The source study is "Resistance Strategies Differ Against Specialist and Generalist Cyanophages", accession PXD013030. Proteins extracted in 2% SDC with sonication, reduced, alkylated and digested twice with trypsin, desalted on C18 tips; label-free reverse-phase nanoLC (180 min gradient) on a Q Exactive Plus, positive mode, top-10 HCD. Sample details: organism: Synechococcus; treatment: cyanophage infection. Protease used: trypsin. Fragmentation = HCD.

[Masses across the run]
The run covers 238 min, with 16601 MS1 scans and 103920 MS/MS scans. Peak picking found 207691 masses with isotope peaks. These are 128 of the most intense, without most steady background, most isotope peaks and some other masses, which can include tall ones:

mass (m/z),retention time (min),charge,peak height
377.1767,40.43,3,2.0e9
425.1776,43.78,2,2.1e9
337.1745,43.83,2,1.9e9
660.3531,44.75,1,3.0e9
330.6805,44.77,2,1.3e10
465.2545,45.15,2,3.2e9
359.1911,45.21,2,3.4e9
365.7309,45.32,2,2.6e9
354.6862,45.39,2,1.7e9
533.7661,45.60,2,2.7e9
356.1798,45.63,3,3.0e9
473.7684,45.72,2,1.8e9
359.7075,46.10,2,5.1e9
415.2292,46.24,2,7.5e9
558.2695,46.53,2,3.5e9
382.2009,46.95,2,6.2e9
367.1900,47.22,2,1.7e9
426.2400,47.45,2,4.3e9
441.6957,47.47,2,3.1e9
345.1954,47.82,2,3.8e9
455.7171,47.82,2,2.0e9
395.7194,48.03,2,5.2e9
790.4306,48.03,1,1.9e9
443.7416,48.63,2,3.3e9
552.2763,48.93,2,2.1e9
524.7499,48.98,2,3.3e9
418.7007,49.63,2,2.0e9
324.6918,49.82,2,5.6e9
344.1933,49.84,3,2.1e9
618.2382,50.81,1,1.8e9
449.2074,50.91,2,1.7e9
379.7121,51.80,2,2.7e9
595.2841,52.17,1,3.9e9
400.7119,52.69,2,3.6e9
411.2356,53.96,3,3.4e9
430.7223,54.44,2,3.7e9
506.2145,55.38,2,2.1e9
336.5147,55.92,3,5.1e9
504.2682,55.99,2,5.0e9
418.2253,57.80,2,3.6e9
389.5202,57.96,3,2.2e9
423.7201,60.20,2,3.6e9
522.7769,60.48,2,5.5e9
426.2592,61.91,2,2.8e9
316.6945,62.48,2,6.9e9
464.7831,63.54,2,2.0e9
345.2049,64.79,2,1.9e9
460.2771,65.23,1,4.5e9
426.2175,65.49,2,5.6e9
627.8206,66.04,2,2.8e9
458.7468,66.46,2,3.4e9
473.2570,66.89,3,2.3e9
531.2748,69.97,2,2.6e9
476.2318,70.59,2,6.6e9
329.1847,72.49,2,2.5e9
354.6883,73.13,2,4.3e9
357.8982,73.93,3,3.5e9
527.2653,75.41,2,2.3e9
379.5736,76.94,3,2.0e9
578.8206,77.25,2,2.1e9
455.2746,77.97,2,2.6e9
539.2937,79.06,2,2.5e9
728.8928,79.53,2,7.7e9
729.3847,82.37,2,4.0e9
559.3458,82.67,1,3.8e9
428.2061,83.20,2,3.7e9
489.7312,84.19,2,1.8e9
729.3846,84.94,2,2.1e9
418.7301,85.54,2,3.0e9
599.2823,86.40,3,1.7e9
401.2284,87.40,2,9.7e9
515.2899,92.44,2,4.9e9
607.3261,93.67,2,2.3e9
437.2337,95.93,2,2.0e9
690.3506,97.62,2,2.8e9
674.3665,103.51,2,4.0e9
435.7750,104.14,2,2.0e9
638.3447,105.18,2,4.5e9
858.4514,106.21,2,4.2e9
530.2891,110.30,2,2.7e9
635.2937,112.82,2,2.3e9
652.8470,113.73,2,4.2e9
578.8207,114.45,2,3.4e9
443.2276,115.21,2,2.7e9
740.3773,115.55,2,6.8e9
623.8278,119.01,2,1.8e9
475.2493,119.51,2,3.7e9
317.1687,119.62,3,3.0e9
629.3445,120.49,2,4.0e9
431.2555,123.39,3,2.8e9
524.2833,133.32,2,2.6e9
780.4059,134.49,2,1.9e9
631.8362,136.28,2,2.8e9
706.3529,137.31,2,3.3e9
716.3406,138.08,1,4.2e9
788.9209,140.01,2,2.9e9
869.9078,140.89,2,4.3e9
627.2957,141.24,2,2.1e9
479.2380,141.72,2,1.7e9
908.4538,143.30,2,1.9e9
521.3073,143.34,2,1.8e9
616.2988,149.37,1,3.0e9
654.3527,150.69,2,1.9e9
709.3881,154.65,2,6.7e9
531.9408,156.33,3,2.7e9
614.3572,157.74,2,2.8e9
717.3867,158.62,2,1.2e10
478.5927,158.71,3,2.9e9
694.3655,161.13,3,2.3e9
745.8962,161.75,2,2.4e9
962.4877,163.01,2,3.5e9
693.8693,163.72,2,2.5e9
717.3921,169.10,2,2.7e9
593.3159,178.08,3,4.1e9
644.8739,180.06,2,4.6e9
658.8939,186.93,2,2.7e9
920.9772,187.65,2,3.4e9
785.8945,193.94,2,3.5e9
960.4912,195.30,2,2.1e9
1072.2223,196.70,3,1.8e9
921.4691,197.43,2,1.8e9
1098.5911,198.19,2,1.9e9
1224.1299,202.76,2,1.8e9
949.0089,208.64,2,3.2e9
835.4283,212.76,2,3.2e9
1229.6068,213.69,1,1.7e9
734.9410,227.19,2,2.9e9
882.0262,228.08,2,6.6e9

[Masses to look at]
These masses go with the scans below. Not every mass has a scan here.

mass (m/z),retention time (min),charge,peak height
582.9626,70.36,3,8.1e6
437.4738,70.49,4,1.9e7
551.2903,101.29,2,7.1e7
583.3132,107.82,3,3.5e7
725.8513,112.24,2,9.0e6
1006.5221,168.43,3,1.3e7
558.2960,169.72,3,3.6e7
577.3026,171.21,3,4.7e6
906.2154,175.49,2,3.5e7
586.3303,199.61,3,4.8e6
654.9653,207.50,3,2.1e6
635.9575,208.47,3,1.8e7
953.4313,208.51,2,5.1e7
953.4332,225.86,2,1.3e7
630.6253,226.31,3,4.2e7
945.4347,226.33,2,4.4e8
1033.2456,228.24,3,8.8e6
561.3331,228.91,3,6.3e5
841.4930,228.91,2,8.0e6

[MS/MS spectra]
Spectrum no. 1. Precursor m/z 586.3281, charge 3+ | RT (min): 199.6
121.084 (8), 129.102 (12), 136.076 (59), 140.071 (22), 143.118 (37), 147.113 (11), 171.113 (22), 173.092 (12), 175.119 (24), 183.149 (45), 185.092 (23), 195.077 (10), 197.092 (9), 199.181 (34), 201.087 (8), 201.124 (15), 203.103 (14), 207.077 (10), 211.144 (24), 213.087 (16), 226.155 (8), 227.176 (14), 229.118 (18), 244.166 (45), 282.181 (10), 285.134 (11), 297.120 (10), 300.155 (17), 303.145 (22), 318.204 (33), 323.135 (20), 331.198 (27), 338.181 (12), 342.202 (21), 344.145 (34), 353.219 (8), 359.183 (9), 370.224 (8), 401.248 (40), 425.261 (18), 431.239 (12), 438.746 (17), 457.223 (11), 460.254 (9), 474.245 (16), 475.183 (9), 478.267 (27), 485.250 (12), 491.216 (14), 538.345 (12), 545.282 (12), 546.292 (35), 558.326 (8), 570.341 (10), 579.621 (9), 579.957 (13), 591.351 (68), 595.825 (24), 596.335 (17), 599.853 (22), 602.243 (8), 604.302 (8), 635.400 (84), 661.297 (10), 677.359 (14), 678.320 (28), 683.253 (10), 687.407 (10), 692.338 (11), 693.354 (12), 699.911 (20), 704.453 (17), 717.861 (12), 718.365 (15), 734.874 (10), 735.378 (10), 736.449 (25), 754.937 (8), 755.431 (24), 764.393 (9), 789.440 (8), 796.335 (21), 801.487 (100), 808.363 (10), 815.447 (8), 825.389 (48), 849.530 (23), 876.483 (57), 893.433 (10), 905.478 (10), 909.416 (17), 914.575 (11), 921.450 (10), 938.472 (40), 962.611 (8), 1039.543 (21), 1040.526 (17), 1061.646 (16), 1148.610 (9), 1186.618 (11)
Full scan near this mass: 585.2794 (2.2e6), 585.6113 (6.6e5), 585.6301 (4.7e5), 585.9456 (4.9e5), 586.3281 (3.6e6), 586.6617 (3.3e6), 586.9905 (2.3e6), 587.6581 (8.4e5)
Best candidate: ETQSIHFLPILFSPK
Est. probability: 99%
Also possible: none close
Peak identities: 129.102 = y(1)-H2O; 147.113 = y(1); 203.103 = a(2); 213.087 = b(2)-H2O; 226.155 = y(2)-H2O; 244.166 = y(2); 331.198 = y(3); 338.181 = int(SIH); 401.248 = y(7)²⁺; 460.254 = y(4)-H2O; 478.267 = y(4); 485.250 = int(SIHF); 558.326 = int(PILFS); 591.351 = y(5); 599.853 = y(10)²⁺; 678.320 = b(6)-H2O; 687.407 = y(6)-NH3; 699.911 = y(12)²⁺; 754.937 = y(13)-H2O²⁺; 755.431 = y(13)-NH3²⁺; 801.487 = y(7); 825.389 = b(7)-H2O; 914.575 = y(8); 938.472 = b(8)-H2O; 1061.646 = y(9); 1148.610 = b(10)-H2O
Apparently also in the isolation window: MGFAM[Oxidation]ELILTPIIHR (3+, m/z 586.65): 175.119 = y(1); 425.261 = y(3); 538.345 = y(4); 635.400 = y(5); 683.253 = b(6); 736.449 = y(6); 796.335 = b(7); 849.530 = y(7); 909.416 = b(8); 962.611 = y(8)

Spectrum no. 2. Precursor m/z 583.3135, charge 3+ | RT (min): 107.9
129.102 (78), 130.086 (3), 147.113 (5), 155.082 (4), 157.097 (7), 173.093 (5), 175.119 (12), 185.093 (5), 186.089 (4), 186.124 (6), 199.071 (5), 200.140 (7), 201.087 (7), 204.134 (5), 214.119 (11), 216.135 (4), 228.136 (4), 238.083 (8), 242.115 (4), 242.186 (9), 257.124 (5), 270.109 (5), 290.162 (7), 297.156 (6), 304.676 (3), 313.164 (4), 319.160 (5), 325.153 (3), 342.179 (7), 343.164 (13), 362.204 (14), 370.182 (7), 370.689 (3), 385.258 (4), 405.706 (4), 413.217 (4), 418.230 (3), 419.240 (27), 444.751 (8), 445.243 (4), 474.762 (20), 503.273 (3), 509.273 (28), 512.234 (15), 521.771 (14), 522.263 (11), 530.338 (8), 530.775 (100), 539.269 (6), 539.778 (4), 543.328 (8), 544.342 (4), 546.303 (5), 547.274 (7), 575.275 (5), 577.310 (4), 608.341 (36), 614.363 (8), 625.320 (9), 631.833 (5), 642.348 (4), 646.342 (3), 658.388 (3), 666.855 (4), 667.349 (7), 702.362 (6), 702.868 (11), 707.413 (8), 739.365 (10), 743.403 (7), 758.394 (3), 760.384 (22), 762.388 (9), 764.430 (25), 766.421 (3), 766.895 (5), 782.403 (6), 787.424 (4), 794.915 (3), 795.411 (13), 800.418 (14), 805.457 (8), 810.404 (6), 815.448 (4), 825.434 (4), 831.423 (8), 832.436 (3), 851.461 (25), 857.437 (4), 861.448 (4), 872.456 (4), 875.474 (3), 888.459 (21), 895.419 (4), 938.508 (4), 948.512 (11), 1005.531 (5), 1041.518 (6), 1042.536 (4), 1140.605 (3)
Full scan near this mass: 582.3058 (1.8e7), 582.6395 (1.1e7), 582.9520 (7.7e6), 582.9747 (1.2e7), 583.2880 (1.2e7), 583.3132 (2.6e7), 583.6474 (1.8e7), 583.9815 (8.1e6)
Best candidate: LKAEAETGPSGVVFGGTK
Est. probability: 98%
Also possible: none close
Peak identities: 129.102 = y(1)-H2O; 130.086 = y(1)-NH3; 147.113 = y(1); 173.093 = y(4)-NH3²⁺; 242.115 = int(GPS); 242.186 = b(2); 304.676 = y(6)²⁺; 313.164 = b(6)-NH3²⁺; 343.164 = int(TGPS); 362.204 = y(4); 474.762 = y(10)²⁺; 503.273 = y(11)²⁺; 509.273 = y(5); 577.310 = p-H2O³⁺; 608.341 = y(6); 625.320 = b(6)-NH3; 642.348 = b(6); 707.413 = y(7); 743.403 = b(7); 764.430 = y(8); 782.403 = b(8)-H2O; 800.418 = b(8); 851.461 = y(9); 948.512 = y(10); 1005.531 = y(11); 1041.518 = b(11); 1140.605 = b(12)

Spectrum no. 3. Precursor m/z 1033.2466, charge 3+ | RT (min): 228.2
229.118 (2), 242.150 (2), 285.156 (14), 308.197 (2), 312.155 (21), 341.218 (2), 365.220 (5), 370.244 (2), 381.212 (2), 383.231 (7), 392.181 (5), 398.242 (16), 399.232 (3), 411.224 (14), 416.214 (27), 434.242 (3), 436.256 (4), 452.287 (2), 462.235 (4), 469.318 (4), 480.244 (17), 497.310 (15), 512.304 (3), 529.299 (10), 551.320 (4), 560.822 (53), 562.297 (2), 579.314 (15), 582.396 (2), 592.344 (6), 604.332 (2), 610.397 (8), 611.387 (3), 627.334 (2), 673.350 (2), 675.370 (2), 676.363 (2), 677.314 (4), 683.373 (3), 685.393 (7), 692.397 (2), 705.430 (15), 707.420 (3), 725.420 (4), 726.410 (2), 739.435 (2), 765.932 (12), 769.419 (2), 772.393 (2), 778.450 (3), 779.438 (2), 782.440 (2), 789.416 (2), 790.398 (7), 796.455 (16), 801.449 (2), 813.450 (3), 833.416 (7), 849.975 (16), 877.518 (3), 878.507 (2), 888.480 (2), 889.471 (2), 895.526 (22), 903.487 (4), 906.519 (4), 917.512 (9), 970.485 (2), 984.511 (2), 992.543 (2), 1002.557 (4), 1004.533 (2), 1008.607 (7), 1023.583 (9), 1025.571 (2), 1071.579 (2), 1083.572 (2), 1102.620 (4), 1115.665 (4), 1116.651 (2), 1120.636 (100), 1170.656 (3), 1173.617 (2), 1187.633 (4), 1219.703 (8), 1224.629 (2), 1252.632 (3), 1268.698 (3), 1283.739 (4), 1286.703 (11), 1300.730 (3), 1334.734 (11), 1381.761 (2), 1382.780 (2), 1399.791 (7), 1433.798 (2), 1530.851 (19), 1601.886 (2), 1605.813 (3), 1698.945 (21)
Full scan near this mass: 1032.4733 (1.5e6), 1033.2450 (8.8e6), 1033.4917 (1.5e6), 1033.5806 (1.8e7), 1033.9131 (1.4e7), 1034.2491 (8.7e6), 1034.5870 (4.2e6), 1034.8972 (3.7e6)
Best candidate: GVQLVLDAVIDYLPAPVDVPPIQGVLPDGK
Est. probability: 99%
Also possible: none close
Peak identities: 229.118 = int(LD); 242.150 = int(QL); 285.156 = b(3); 308.197 = int(PPI); 312.155 = int(PVD); 341.218 = int(VQL); 365.220 = int(PAPV); 370.244 = a(4); 381.212 = b(4)-NH3; 392.181 = int(IDY); 398.242 = b(4); 411.224 = int(PVDV); 416.214 = y(4); 436.256 = int(PPIQ); 480.244 = int(PAPVD); 497.310 = b(5); 529.299 = y(5); 560.822 = y(11)²⁺; 579.314 = int(PAPVDV); 582.396 = a(6); 592.344 = int(PPIQGV); 610.397 = b(6); 685.393 = y(7); 725.420 = b(7); 765.932 = y(15)²⁺; 778.450 = b(8)-H2O; 779.438 = b(8)-NH3; 796.455 = b(8); 801.449 = y(16)²⁺; 813.450 = y(8); 849.975 = y(17)²⁺; 877.518 = b(9)-H2O; 878.507 = b(9)-NH3; 895.526 = b(9); 906.519 = y(18)²⁺; 1008.607 = b(10); 1023.583 = y(10); 1102.620 = y(11)-H2O; 1120.636 = y(11); 1219.703 = y(12); 1268.698 = b(12)-H2O; 1286.703 = b(12); 1334.734 = y(13); 1381.761 = b(13)-H2O; 1399.791 = b(13); 1433.798 = y(14); 1530.851 = y(15); 1601.886 = y(16); 1698.945 = y(17)

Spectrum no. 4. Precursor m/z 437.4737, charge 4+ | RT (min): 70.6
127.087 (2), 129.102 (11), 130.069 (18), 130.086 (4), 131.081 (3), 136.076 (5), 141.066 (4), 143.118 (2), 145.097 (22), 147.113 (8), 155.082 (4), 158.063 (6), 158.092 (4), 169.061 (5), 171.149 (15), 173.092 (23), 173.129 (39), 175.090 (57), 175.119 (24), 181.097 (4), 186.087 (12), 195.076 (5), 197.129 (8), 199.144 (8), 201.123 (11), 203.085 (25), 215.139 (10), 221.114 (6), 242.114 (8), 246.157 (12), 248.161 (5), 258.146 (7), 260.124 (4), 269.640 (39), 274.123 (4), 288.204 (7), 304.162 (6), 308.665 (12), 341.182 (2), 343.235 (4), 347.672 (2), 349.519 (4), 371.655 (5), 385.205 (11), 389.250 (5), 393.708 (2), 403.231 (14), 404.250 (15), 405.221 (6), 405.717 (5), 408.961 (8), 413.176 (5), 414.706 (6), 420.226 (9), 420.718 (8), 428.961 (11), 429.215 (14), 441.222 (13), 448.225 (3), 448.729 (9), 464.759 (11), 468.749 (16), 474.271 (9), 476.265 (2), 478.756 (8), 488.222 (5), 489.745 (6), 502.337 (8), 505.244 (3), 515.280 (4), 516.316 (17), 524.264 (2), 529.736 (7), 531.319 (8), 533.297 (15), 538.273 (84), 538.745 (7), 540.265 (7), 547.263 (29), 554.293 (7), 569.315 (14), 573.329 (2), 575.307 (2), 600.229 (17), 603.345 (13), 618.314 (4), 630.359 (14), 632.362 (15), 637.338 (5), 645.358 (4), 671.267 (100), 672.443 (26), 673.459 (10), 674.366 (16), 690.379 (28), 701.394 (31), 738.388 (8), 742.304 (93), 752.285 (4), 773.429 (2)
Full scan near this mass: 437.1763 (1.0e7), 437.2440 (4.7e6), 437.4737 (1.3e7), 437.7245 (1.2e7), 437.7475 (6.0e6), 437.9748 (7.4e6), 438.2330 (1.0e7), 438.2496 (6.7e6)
Best candidate: NPTRPGPMSATVPHER
Est. probability: 99%
Also possible: none close
Peak identities: 158.092 = y(1)-NH3; 175.119 = y(1); 195.076 = b(2)-NH3; 221.114 = y(3)²⁺; 269.640 = y(4)²⁺; 304.162 = y(2); 405.221 = y(7)²⁺; 408.961 = y(15)⁴⁺; 441.222 = y(3); 448.729 = y(8)²⁺; 505.244 = b(10)²⁺; 538.273 = y(4); 547.263 = b(11)-NH3²⁺; 637.338 = y(5); 738.388 = y(6)
Apparently also in the isolation window: ANSSLLDR (2+, m/z 438.23): 186.087 = b(2); 403.231 = y(3); 516.316 = y(4); 603.345 = y(5); 690.379 = y(6)

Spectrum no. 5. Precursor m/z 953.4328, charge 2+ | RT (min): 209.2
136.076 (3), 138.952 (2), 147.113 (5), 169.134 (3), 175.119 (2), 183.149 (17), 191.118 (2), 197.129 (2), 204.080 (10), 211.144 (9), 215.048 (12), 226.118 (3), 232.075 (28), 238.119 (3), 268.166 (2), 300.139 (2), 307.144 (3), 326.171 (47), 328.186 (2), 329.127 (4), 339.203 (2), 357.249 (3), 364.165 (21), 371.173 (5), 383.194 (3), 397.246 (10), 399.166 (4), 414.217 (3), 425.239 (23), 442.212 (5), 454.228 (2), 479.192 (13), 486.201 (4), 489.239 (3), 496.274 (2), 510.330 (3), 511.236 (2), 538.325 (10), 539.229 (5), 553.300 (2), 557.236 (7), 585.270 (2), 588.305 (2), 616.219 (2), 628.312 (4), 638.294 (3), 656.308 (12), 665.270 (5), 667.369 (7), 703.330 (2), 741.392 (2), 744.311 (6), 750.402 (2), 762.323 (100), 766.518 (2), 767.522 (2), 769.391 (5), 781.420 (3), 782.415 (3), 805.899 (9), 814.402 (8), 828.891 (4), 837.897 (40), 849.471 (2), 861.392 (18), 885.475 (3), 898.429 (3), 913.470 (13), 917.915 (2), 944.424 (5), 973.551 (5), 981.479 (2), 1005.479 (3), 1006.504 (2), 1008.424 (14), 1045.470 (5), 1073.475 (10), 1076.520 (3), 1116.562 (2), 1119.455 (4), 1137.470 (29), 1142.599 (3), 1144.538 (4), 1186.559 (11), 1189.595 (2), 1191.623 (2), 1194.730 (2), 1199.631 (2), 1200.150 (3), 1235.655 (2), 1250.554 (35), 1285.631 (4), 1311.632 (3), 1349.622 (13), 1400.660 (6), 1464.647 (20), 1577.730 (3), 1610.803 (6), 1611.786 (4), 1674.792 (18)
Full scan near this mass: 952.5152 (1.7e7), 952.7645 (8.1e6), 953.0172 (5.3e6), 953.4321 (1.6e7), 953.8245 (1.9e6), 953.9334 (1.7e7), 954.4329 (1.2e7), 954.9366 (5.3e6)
Best candidate: AC[Carbamidomethyl]PLDVLEM[Oxidation]VPWDGC[Carbamidomethyl]K
Est. probability: 99%
Also possible: none close
Peak identities: 147.113 = y(1); 169.134 = int(VP-CO); 183.149 = int(PL-CO); 197.129 = int(VP); 204.080 = a(2); 211.144 = int(PL); 232.075 = b(2); 307.144 = y(2); 326.171 = int(PLD); 328.186 = int(LDV); 329.127 = b(3); 364.165 = y(3); 371.173 = int(C[Carbamidomethyl]PL); 399.166 = int(PWD); 414.217 = a(4); 425.239 = int(PLDV); 442.212 = b(4); 479.192 = y(4); 486.201 = int(C[Carbamidomethyl]PLD); 489.239 = int(VLEM[Oxidation]); 538.325 = int(PLDVL); 539.229 = b(5)-H2O; 557.236 = b(5); 616.219 = int(PWDGC[Carbamidomethyl]); 628.312 = a(6); 638.294 = b(6)-H2O; 656.308 = b(6); 665.270 = y(5); 667.369 = int(PLDVLE); 741.392 = a(7); 744.311 = y(6)-H2O; 762.323 = y(6); 769.391 = b(7); 805.899 = y(14)-CH4SO²⁺; 828.891 = y(14)-H2O²⁺; 837.897 = y(14)²⁺; 861.392 = y(7); 898.429 = b(8); 917.915 = y(15)²⁺; 944.424 = p-H2O²⁺; 1008.424 = y(8); 1045.470 = b(9); 1073.475 = y(9)-CH4SO; 1119.455 = y(9)-H2O; 1137.470 = y(9); 1144.538 = b(10); 1186.559 = y(10)-CH4SO; 1250.554 = y(10); 1285.631 = y(11)-CH4SO; 1349.622 = y(11); 1400.660 = y(12)-CH4SO; 1464.647 = y(12); 1577.730 = y(13); 1674.792 = y(14)

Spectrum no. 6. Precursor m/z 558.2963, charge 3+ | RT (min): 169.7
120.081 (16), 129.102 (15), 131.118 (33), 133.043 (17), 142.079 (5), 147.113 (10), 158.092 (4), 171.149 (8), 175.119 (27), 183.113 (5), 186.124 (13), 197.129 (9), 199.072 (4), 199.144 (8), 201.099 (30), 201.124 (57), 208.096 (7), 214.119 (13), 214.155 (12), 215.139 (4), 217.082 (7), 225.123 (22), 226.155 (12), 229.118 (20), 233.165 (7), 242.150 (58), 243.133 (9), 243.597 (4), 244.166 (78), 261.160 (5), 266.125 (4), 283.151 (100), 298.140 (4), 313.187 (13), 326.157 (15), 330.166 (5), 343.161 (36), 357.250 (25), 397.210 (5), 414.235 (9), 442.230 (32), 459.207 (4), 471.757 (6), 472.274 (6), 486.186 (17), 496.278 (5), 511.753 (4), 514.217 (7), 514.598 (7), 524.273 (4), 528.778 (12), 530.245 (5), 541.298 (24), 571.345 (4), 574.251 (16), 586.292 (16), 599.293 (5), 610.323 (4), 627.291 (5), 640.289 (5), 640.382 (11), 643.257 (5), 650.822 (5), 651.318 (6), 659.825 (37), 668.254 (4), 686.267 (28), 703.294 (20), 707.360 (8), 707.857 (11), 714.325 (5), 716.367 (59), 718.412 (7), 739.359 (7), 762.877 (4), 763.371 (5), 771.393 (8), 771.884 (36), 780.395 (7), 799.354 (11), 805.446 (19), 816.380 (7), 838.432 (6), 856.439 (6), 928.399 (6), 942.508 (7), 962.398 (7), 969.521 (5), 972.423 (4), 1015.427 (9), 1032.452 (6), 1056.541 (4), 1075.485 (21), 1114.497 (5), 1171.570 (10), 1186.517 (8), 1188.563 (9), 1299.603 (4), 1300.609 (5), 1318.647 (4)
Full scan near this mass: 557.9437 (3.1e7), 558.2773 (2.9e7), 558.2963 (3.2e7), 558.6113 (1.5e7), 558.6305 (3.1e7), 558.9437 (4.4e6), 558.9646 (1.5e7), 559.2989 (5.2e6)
Best candidate: IQIFDNHSFVDLPK
Est. probability: 99%
Also possible: none close
Peak identities: 120.081 = imm(F); 129.102 = y(1)-H2O; 147.113 = y(1); 214.155 = a(2); 225.123 = b(2)-NH3; 226.155 = y(2)-H2O; 242.150 = b(2); 244.166 = y(2); 357.250 = y(3); 471.757 = y(8)²⁺; 472.274 = y(4); 528.778 = y(9)²⁺; 571.345 = y(5); 586.292 = y(10)²⁺; 650.822 = y(11)-H2O²⁺; 651.318 = y(11)-NH3²⁺; 659.825 = y(11)²⁺; 707.360 = y(12)-H2O²⁺; 707.857 = y(12)-NH3²⁺; 716.367 = y(12)²⁺; 718.412 = y(6); 771.393 = y(13)-H2O²⁺; 771.884 = y(13)-NH3²⁺; 780.395 = y(13)²⁺; 805.446 = y(7); 942.508 = y(8); 1056.541 = y(9); 1171.570 = y(10); 1299.603 = b(11)-NH3; 1300.609 = b(11)-NH3+i; 1318.647 = y(11)

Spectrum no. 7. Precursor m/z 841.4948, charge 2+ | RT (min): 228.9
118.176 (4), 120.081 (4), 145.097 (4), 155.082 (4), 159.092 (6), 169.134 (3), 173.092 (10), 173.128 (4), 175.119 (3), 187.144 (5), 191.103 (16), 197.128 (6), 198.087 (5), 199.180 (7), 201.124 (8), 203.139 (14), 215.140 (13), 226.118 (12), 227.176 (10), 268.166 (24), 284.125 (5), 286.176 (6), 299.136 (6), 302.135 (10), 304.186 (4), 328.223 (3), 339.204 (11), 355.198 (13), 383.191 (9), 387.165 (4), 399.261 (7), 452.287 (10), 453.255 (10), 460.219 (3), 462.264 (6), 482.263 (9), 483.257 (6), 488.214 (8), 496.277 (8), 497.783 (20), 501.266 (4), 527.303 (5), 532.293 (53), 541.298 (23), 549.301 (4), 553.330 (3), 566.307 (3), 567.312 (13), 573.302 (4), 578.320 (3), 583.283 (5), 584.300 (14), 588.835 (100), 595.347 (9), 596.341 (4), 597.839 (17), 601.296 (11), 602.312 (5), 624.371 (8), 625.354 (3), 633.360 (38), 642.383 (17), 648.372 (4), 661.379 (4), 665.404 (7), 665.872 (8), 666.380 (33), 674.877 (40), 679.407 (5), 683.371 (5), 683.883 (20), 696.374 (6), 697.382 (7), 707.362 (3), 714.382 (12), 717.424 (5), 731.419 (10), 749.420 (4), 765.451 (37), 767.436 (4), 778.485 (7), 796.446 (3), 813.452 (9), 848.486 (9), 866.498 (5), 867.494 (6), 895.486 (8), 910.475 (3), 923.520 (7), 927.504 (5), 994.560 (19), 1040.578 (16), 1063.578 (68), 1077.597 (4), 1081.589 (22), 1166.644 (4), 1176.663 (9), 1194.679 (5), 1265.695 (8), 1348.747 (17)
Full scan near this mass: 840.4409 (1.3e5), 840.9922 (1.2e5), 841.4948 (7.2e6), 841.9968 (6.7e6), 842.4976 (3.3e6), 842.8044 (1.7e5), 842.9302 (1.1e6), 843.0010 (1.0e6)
Best candidate: VPADVLAVTGASIATLLA
Est. probability: 98%
Also possible: none close
Peak identities: 169.134 = a(2); 197.128 = b(2); 203.139 = y(2); 268.166 = b(3); 284.125 = int(PAD); 286.176 = int(IAT); 328.223 = int(TLL); 355.198 = a(4); 383.191 = b(4); 399.261 = y(4)-H2O; 482.263 = b(5); 496.277 = int(PADVL); 567.312 = int(PADVLA); 595.347 = b(6); 648.372 = b(7)-H2O; 666.380 = b(7); 765.451 = b(8); 848.486 = b(9)-H2O; 866.498 = b(9); 923.520 = b(10); 994.560 = b(11); 1063.578 = b(12)-H2O; 1081.589 = b(12); 1176.663 = b(13)-H2O; 1194.679 = b(13); 1348.747 = b(15)-H2O

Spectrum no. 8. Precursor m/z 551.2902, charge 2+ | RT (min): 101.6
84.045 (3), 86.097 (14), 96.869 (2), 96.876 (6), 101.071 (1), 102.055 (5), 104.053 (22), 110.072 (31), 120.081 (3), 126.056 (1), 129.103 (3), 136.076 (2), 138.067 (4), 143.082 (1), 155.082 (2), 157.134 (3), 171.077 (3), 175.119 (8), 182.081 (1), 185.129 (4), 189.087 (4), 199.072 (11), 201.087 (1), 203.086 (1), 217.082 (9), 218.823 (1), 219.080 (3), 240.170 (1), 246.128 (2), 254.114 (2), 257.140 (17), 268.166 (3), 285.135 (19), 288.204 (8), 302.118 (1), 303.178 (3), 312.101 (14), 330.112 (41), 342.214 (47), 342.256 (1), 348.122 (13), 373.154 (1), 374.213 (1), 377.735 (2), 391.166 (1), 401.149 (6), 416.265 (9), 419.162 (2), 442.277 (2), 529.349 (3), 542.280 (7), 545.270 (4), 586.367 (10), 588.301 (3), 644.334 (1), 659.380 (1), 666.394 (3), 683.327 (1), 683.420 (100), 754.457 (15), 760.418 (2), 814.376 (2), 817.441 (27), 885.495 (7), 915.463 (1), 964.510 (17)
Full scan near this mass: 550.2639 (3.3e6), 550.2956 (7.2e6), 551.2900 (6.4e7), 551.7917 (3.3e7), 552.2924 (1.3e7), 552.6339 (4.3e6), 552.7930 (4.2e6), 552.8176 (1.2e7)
Best candidate: HFGTIEELR
Est. probability: 99%
Also possible: none close
Peak identities: 84.045 = imm(E-H2O); 86.097 = imm(L/I); 102.055 = imm(E); 110.072 = imm(H); 120.081 = imm(F); 175.119 = y(1); 257.140 = a(2); 285.135 = b(2); 288.204 = y(2); 542.280 = p-H2O²⁺; 760.418 = y(6); 814.376 = b(7); 817.441 = y(7); 964.510 = y(8)

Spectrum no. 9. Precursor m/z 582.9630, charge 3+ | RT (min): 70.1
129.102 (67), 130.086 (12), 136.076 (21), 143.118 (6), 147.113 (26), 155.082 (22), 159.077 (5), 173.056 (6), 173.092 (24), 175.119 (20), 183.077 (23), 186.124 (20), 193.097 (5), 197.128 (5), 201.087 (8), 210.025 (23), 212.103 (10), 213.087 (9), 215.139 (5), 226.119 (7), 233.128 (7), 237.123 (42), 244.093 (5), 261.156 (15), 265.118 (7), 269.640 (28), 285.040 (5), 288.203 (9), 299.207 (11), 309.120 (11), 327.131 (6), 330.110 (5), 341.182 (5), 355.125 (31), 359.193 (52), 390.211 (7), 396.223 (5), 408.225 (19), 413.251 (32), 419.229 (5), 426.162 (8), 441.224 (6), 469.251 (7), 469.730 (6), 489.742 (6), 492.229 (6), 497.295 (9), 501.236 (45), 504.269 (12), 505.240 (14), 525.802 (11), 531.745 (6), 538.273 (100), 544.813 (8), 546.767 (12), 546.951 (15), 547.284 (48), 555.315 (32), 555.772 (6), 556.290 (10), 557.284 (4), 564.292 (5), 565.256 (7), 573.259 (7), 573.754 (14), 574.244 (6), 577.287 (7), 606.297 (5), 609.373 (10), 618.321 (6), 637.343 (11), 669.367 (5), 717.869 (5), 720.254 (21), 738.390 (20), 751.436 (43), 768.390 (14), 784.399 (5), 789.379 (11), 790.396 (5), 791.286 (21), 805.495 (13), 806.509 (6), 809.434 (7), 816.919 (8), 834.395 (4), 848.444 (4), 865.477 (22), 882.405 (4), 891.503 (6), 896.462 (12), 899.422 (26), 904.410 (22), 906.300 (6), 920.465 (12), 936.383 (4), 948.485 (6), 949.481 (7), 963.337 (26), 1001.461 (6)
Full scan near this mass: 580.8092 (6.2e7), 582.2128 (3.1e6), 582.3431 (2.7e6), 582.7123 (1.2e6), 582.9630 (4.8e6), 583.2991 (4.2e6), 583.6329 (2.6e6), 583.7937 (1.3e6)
Same neutral mass as scan 4, in a different charge state and at about the same time. The peaks in common include scan 4's y(1), y(3), y(4), y(4)²⁺, y(5) and y(6).
Best candidate: NPTRPGPMSATVPHER
Est. probability: 99%
Also possible: none close
Peak identities: 175.119 = y(1); 212.103 = b(2); 269.640 = y(4)²⁺; 359.193 = int(SATV); 441.224 = y(3); 469.251 = b(4); 469.730 = b(9)²⁺; 538.273 = y(4); 546.767 = b(11)-H2O²⁺; 555.772 = b(11)²⁺; 577.287 = p-NH3³⁺; 606.297 = b(6)-NH3; 637.343 = y(5); 717.869 = y(13)²⁺; 738.390 = y(6); 768.390 = y(14)²⁺; 809.434 = y(7); 816.919 = y(15)²⁺; 834.395 = b(8)-NH3; 896.462 = y(8)

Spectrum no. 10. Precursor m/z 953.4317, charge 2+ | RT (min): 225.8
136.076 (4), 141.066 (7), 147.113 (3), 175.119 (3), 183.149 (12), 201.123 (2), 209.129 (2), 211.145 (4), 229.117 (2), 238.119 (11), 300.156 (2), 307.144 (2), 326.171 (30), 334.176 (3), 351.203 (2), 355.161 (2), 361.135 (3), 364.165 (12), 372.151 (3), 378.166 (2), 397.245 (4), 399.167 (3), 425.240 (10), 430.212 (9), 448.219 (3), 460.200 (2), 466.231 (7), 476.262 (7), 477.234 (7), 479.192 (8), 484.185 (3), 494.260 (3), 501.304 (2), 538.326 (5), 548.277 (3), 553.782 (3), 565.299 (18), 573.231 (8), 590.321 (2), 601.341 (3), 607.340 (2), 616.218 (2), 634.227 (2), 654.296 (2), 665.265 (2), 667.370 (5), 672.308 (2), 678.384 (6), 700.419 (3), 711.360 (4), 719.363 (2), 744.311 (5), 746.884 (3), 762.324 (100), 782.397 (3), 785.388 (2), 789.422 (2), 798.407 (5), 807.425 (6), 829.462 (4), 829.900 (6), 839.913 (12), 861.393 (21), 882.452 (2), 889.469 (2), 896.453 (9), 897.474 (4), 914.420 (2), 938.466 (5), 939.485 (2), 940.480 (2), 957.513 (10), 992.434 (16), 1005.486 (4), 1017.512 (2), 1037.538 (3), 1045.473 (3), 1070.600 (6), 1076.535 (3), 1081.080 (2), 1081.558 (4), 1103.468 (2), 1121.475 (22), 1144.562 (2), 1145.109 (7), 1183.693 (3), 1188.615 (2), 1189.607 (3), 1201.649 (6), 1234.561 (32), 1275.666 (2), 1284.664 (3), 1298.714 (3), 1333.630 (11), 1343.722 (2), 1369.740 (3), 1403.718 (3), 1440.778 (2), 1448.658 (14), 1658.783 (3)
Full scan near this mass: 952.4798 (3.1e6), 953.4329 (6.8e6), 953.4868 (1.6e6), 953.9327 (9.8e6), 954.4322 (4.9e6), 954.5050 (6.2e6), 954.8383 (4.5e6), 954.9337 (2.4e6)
Best candidate: none found

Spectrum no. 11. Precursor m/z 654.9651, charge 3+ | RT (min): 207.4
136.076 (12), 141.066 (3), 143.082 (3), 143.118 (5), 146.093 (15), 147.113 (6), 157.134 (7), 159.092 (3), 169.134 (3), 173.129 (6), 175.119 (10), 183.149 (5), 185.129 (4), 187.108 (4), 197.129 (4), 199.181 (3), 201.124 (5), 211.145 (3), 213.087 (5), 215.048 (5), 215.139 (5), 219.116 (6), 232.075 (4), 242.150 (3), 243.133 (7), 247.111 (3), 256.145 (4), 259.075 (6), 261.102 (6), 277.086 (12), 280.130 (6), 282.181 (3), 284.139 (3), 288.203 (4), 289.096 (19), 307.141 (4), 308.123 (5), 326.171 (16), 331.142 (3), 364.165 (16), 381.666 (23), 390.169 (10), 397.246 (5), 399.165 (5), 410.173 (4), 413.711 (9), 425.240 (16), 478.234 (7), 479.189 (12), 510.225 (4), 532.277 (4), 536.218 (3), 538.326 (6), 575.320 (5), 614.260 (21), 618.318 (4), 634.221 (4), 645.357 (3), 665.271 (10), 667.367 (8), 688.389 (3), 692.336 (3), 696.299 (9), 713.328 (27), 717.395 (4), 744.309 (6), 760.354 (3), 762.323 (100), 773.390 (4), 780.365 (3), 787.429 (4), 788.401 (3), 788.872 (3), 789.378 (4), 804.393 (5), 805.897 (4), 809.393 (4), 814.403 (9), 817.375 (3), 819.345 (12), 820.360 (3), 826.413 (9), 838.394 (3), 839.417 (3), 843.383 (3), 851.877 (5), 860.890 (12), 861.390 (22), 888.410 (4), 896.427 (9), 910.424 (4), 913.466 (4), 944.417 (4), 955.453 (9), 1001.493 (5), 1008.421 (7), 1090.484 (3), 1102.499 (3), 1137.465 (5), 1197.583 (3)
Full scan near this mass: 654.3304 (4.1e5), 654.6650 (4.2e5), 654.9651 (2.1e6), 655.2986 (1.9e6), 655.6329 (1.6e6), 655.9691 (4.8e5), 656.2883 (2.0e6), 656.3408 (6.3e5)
Relative to scan 5, this peptide measures about 57.02 Da heavier. The peaks in common include scan 5's y(2), y(3), y(4), y(5), y(6), y(7), y(8) and y(9). Moved by the same mass: scan 5's b(2) to 289.096, b(5) to 614.260, b(6) to 713.328, b(7) to 826.413, b(8) to 955.453.
Best candidate: [Carbamidomethyl]-AC[Carbamidomethyl]PLDVLEM[Oxidation]VPWDGC[Carbamidomethyl]K
Est. probability: 65%
Also possible: AC[Carbamidomethyl]PLD[Carbamidomethyl]VLEM[Oxidation]VPWDGC[Carbamidomethyl]K, probability 5%
The fragments leave the site open.
Peak identities (top candidate): 147.113 = y(1); 159.092 = imm(W); 169.134 = int(VP-CO); 183.149 = int(PL-CO); 197.129 = int(VP); 211.145 = int(PL); 215.139 = int(LE-CO); 219.116 = int(M[Oxidation]V-CO); 243.133 = int(LE); 247.111 = int(M[Oxidation]V); 256.145 = int(PW-CO); 259.075 = int(EM[Oxidation]-H2O); 261.102 = a(2); 277.086 = int(EM[Oxidation]); 284.139 = int(PW); 289.096 = b(2); 307.141 = y(2); 326.171 = int(PLD); 364.165 = y(3); 381.666 = y(6)²⁺; 390.169 = int(LEM[Oxidation]); 399.165 = int(PWD); 425.240 = int(PLDV); 479.189 = y(4); 538.326 = int(PLDVL); 614.260 = b(5); 665.271 = y(5); 667.367 = int(PLDVLE); 713.328 = b(6); 744.309 = y(6)-H2O; 762.323 = y(6); 780.365 = y(13)-H2O²⁺; 826.413 = b(7); 843.383 = y(7)-H2O; 861.390 = y(7); 955.453 = b(8); 1008.421 = y(8); 1102.499 = b(9); 1137.465 = y(9)

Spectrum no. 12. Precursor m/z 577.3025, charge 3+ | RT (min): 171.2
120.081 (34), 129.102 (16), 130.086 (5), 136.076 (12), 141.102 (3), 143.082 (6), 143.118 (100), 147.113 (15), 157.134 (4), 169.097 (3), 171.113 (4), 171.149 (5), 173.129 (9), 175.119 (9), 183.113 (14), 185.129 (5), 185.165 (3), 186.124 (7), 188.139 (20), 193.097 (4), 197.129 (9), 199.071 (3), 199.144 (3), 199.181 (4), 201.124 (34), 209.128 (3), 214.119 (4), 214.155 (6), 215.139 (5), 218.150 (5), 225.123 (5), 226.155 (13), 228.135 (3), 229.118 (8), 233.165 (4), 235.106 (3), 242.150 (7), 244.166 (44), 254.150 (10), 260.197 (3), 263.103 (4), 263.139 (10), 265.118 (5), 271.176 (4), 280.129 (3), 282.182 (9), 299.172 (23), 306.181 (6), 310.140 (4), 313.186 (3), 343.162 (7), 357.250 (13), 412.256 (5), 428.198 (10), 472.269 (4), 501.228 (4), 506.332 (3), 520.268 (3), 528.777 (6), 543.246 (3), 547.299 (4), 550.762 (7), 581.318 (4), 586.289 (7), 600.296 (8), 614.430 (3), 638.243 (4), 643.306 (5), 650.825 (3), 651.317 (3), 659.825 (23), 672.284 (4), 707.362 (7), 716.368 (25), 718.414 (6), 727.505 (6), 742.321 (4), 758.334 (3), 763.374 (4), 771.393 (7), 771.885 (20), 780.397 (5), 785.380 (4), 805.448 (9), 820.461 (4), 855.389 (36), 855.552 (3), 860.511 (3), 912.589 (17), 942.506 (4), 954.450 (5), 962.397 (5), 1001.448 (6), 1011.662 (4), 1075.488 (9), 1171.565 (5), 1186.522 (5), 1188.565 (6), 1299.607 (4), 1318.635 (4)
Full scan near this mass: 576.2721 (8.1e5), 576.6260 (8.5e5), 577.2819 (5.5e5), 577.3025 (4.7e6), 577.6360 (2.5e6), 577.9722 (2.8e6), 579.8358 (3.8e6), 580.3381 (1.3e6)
Compared with scan 6, the neutral mass is about 57.02 Da heavier. Shared peaks include scan 6's y(8), y(9)²⁺, y(10), y(10)²⁺, y(11), y(11)²⁺, y(12)²⁺ and y(13)²⁺. Moved by the same mass: that scan's b(2) to 299.172.
Best candidate: [Carbamidomethyl]-IQIFDNHSFVDLPK
Est. probability: 90%
Also possible: none close
Peak identities: 120.081 = imm(F); 129.102 = y(1)-H2O; 130.086 = y(1)-NH3; 143.118 = a(1); 147.113 = y(1); 171.113 = b(1); 201.124 = int(DL-CO); 214.155 = int(QI-CO); 226.155 = y(2)-H2O; 229.118 = int(DL); 235.106 = int(SF); 242.150 = int(QI); 244.166 = y(2); 263.103 = int(FD); 271.176 = a(2); 299.172 = b(2); 357.250 = y(3); 412.256 = b(3); 520.268 = y(9)-NH3²⁺; 528.777 = y(9)²⁺; 586.289 = y(10)²⁺; 650.825 = y(11)-H2O²⁺; 651.317 = y(11)-NH3²⁺; 659.825 = y(11)²⁺; 707.362 = y(12)-H2O²⁺; 716.368 = y(12)²⁺; 718.414 = y(6); 771.393 = y(13)-H2O²⁺; 771.885 = y(13)-NH3²⁺; 780.397 = y(13)²⁺; 805.448 = y(7); 942.506 = y(8); 1171.565 = y(10); 1318.635 = y(11)

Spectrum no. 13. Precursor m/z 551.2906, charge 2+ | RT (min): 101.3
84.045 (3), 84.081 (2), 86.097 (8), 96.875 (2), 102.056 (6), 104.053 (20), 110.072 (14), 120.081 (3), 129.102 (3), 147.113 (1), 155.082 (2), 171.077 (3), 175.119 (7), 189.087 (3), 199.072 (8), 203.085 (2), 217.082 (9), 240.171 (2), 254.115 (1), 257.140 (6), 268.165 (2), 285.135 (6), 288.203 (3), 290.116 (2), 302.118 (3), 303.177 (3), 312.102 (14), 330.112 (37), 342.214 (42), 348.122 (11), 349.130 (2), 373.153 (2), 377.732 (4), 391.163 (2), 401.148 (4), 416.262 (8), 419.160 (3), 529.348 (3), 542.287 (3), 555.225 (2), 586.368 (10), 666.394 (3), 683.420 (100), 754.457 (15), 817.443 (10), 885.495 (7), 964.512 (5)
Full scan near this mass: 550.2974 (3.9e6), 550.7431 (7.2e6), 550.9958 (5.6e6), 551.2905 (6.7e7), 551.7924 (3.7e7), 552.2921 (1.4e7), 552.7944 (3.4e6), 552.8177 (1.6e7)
Same precursor as scan 8 and at about the same time. The peaks in common include scan 8's b(2), y(1), y(2), y(7) and y(8).
Best candidate: HFGTIEELR
Est. probability: 95%
Also possible: none close
Peak identities: 84.045 = imm(E-H2O); 86.097 = imm(L/I); 102.056 = imm(E); 110.072 = imm(H); 120.081 = imm(F); 175.119 = y(1); 257.140 = a(2); 285.135 = b(2); 288.203 = y(2); 542.287 = p-H2O²⁺; 817.443 = y(7); 964.512 = y(8)

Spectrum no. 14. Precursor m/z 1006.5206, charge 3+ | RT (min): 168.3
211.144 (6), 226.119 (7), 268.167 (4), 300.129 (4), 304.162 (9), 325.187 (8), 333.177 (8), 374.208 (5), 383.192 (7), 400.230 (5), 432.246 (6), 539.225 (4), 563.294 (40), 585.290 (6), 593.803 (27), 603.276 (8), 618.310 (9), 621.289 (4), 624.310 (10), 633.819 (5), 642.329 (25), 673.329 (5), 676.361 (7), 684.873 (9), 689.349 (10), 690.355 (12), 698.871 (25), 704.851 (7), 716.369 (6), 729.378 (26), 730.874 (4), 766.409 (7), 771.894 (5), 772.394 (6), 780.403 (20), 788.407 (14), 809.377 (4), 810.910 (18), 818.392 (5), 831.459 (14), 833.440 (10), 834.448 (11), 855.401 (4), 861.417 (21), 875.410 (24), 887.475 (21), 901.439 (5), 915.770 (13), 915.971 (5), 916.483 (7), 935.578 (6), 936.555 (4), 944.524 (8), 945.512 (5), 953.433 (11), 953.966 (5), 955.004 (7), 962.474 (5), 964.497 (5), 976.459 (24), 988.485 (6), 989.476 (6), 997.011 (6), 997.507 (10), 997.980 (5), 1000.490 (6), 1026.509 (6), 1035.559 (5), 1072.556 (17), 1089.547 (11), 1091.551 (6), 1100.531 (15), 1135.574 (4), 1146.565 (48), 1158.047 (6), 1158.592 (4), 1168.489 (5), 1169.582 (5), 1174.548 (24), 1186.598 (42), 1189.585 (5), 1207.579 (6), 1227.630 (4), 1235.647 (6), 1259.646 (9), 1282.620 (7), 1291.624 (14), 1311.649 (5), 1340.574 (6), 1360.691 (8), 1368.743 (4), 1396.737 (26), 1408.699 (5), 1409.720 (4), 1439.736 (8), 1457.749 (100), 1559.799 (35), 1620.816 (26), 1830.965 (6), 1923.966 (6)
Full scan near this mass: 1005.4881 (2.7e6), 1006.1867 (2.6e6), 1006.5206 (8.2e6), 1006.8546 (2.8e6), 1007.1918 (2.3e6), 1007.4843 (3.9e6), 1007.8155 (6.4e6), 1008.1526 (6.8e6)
Best candidate: RTAAYPQVGQNPIYPTLGLTGEAGEVADK picked at isotope +1
Est. probability: 99%
Also possible: none close
Peak identities: 211.144 = int(PI); 226.119 = int(PQ); 300.129 = int(GQN); 325.187 = int(PQV); 333.177 = y(3); 374.208 = int(PIY); 400.230 = b(4); 432.246 = y(4); 563.294 = b(5); 585.290 = b(11)-NH3²⁺; 593.803 = b(11)²⁺; 618.310 = y(6); 624.310 = int(PQVGQN); 633.819 = b(12)-NH3²⁺; 642.329 = b(12)²⁺; 689.349 = y(7); 690.355 = b(13)-NH3²⁺; 698.871 = b(13)²⁺; 729.378 = y(15)²⁺; 771.894 = b(14)-NH3²⁺; 772.394 = b(14)-NH3²⁺+i; 780.403 = b(14)²⁺; 788.407 = b(7); 810.910 = y(16)²⁺; 818.392 = y(8); 875.410 = y(9); 887.475 = b(8); 915.971 = y(18)²⁺; 964.497 = b(18)²⁺; 976.459 = y(10); 1072.556 = b(10); 1089.547 = y(11); 1146.565 = y(12); 1169.582 = b(11)-NH3; 1186.598 = b(11); 1227.630 = y(24)²⁺; 1259.646 = y(13); 1360.691 = y(14); 1368.743 = a(13); 1396.737 = b(13); 1439.736 = y(15)-H2O; 1457.749 = y(15); 1559.799 = b(14); 1620.816 = y(16); 1830.965 = y(18)

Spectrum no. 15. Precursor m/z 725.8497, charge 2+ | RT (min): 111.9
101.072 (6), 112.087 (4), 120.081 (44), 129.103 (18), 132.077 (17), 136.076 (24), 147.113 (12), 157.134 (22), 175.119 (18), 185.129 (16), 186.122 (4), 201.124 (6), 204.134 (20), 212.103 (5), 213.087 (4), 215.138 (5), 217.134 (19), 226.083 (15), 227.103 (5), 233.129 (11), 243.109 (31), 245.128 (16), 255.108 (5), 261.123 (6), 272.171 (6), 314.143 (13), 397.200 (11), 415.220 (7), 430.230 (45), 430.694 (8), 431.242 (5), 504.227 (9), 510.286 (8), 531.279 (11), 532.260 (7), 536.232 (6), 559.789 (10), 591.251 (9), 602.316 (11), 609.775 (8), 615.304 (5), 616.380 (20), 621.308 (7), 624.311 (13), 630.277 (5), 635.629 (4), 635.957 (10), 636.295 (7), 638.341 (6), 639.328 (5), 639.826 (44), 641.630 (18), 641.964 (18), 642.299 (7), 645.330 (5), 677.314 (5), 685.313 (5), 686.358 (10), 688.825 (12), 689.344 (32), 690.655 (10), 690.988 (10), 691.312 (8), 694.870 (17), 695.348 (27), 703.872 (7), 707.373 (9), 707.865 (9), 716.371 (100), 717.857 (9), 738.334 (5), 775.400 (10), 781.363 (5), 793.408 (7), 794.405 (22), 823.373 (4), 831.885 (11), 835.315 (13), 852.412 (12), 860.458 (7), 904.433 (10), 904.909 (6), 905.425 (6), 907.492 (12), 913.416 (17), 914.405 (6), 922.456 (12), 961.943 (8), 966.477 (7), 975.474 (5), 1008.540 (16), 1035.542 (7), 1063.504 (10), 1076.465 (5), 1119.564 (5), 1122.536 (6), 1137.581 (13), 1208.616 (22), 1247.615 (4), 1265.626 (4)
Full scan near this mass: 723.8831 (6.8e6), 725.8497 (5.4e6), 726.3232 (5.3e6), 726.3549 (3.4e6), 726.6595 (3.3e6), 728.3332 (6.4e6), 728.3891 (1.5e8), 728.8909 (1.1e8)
Best candidate: D[Carbamidomethyl]RFDEDGALISR
Est. probability: 40%
Also possible: [Carbamidomethyl]-DRFDEDGALISR, probability 35%
The fragments leave the site open.
Peak identities (top candidate): 112.087 = imm(R-NH3); 120.081 = imm(F); 175.119 = y(1); 245.128 = y(2)-NH3; 591.251 = b(4); 616.380 = y(6); 630.277 = b(11)-NH3²⁺; 639.826 = y(11)²⁺; 835.315 = b(6); 975.474 = y(9); 1076.465 = b(9); 1122.536 = y(10)

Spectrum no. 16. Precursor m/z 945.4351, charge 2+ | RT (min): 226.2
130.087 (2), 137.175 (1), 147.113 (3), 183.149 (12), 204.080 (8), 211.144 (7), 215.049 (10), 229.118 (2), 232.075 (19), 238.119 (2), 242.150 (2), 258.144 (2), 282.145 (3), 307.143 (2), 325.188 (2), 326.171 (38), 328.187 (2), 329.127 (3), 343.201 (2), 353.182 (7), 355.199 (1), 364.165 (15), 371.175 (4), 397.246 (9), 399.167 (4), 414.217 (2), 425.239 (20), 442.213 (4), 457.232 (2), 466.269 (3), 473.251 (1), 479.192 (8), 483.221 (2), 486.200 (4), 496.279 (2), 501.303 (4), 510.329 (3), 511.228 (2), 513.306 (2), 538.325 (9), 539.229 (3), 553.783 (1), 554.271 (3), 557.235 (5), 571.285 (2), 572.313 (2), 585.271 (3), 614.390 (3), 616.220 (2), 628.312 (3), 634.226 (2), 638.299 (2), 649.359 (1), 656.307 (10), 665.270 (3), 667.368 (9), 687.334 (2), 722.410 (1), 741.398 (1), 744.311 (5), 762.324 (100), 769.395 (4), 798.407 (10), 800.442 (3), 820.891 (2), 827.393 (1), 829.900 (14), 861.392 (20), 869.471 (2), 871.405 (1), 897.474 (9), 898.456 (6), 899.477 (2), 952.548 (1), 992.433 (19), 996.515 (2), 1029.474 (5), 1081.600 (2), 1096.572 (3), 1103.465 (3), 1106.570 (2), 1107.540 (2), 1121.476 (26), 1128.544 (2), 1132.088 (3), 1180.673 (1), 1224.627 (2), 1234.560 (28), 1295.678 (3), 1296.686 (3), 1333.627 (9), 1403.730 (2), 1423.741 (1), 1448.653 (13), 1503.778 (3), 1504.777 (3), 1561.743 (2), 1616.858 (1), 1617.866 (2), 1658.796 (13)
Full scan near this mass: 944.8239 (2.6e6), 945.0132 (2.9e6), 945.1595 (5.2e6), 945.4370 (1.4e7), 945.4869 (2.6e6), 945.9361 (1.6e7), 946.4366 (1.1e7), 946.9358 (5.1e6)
Relative to scan 5, the neutral mass is about 16.00 Da lighter. The peaks in common include that scan's b(7), y(1), y(2), y(3), y(4), y(5), y(6) and y(7). Moved by the same mass: scan 5's b(9) to 1029.474, b(10) to 1128.544, y(8) to 992.433, y(9) to 1121.476, y(10) to 1234.560.
Best candidate: AC[Carbamidomethyl]PLDVLEMVPWDGC[Carbamidomethyl]K
Est. probability: 99%
Also possible: none close
Peak identities: 130.087 = y(1)-NH3; 147.113 = y(1); 183.149 = int(PL-CO); 204.080 = a(2); 211.144 = int(PL); 229.118 = int(LD); 232.075 = b(2); 307.143 = y(2); 326.171 = int(PLD); 328.187 = int(LDV); 329.127 = b(3); 364.165 = y(3); 371.175 = int(C[Carbamidomethyl]PL); 399.167 = int(PWD); 414.217 = a(4); 425.239 = int(PLDV); 442.213 = b(4); 457.232 = int(DVLE); 479.192 = y(4); 486.200 = int(C[Carbamidomethyl]PLD); 538.325 = int(PLDVL); 539.229 = b(5)-H2O; 557.235 = b(5); 616.220 = int(PWDGC[Carbamidomethyl]); 628.312 = a(6); 638.299 = b(6)-H2O; 656.307 = b(6); 665.270 = y(5); 667.368 = int(PLDVLE); 741.398 = a(7); 744.311 = y(6)-H2O; 762.324 = y(6); 769.395 = b(7); 820.891 = y(14)-H2O²⁺; 829.900 = y(14)²⁺; 861.392 = y(7); 992.433 = y(8); 1029.474 = b(9); 1103.465 = y(9)-H2O; 1121.476 = y(9); 1128.544 = b(10); 1234.560 = y(10); 1333.627 = y(11); 1448.653 = y(12); 1561.743 = y(13); 1658.796 = y(14)

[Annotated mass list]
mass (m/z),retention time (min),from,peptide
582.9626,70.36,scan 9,NPTRPGPMSATVPHER
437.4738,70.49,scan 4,NPTRPGPMSATVPHER
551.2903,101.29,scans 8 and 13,HFGTIEELR
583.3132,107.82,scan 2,LKAEAETGPSGVVFGGTK
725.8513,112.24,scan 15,D[Carbamidomethyl]RFDEDGALISR (only a guess)
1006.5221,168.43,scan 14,RTAAYPQVGQNPIYPTLGLTGEAGEVADK picked at isotope +1
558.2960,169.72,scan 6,IQIFDNHSFVDLPK
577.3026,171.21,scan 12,[Carbamidomethyl]-IQIFDNHSFVDLPK
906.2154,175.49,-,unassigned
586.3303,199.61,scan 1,ETQSIHFLPILFSPK
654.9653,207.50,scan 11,[Carbamidomethyl]-AC[Carbamidomethyl]PLDVLEM[Oxidation]VPWDGC[Carbamidomethyl]K (uncertain)
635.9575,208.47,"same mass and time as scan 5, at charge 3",AC[Carbamidomethyl]PLDVLEM[Oxidation]VPWDGC[Carbamidomethyl]K
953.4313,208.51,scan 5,AC[Carbamidomethyl]PLDVLEM[Oxidation]VPWDGC[Carbamidomethyl]K
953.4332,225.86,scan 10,unassigned
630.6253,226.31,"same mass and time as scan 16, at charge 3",AC[Carbamidomethyl]PLDVLEMVPWDGC[Carbamidomethyl]K
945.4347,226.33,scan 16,AC[Carbamidomethyl]PLDVLEMVPWDGC[Carbamidomethyl]K
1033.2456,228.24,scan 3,GVQLVLDAVIDYLPAPVDVPPIQGVLPDGK
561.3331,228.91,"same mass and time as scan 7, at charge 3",VPADVLAVTGASIATLLA
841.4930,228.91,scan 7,VPADVLAVTGASIATLLA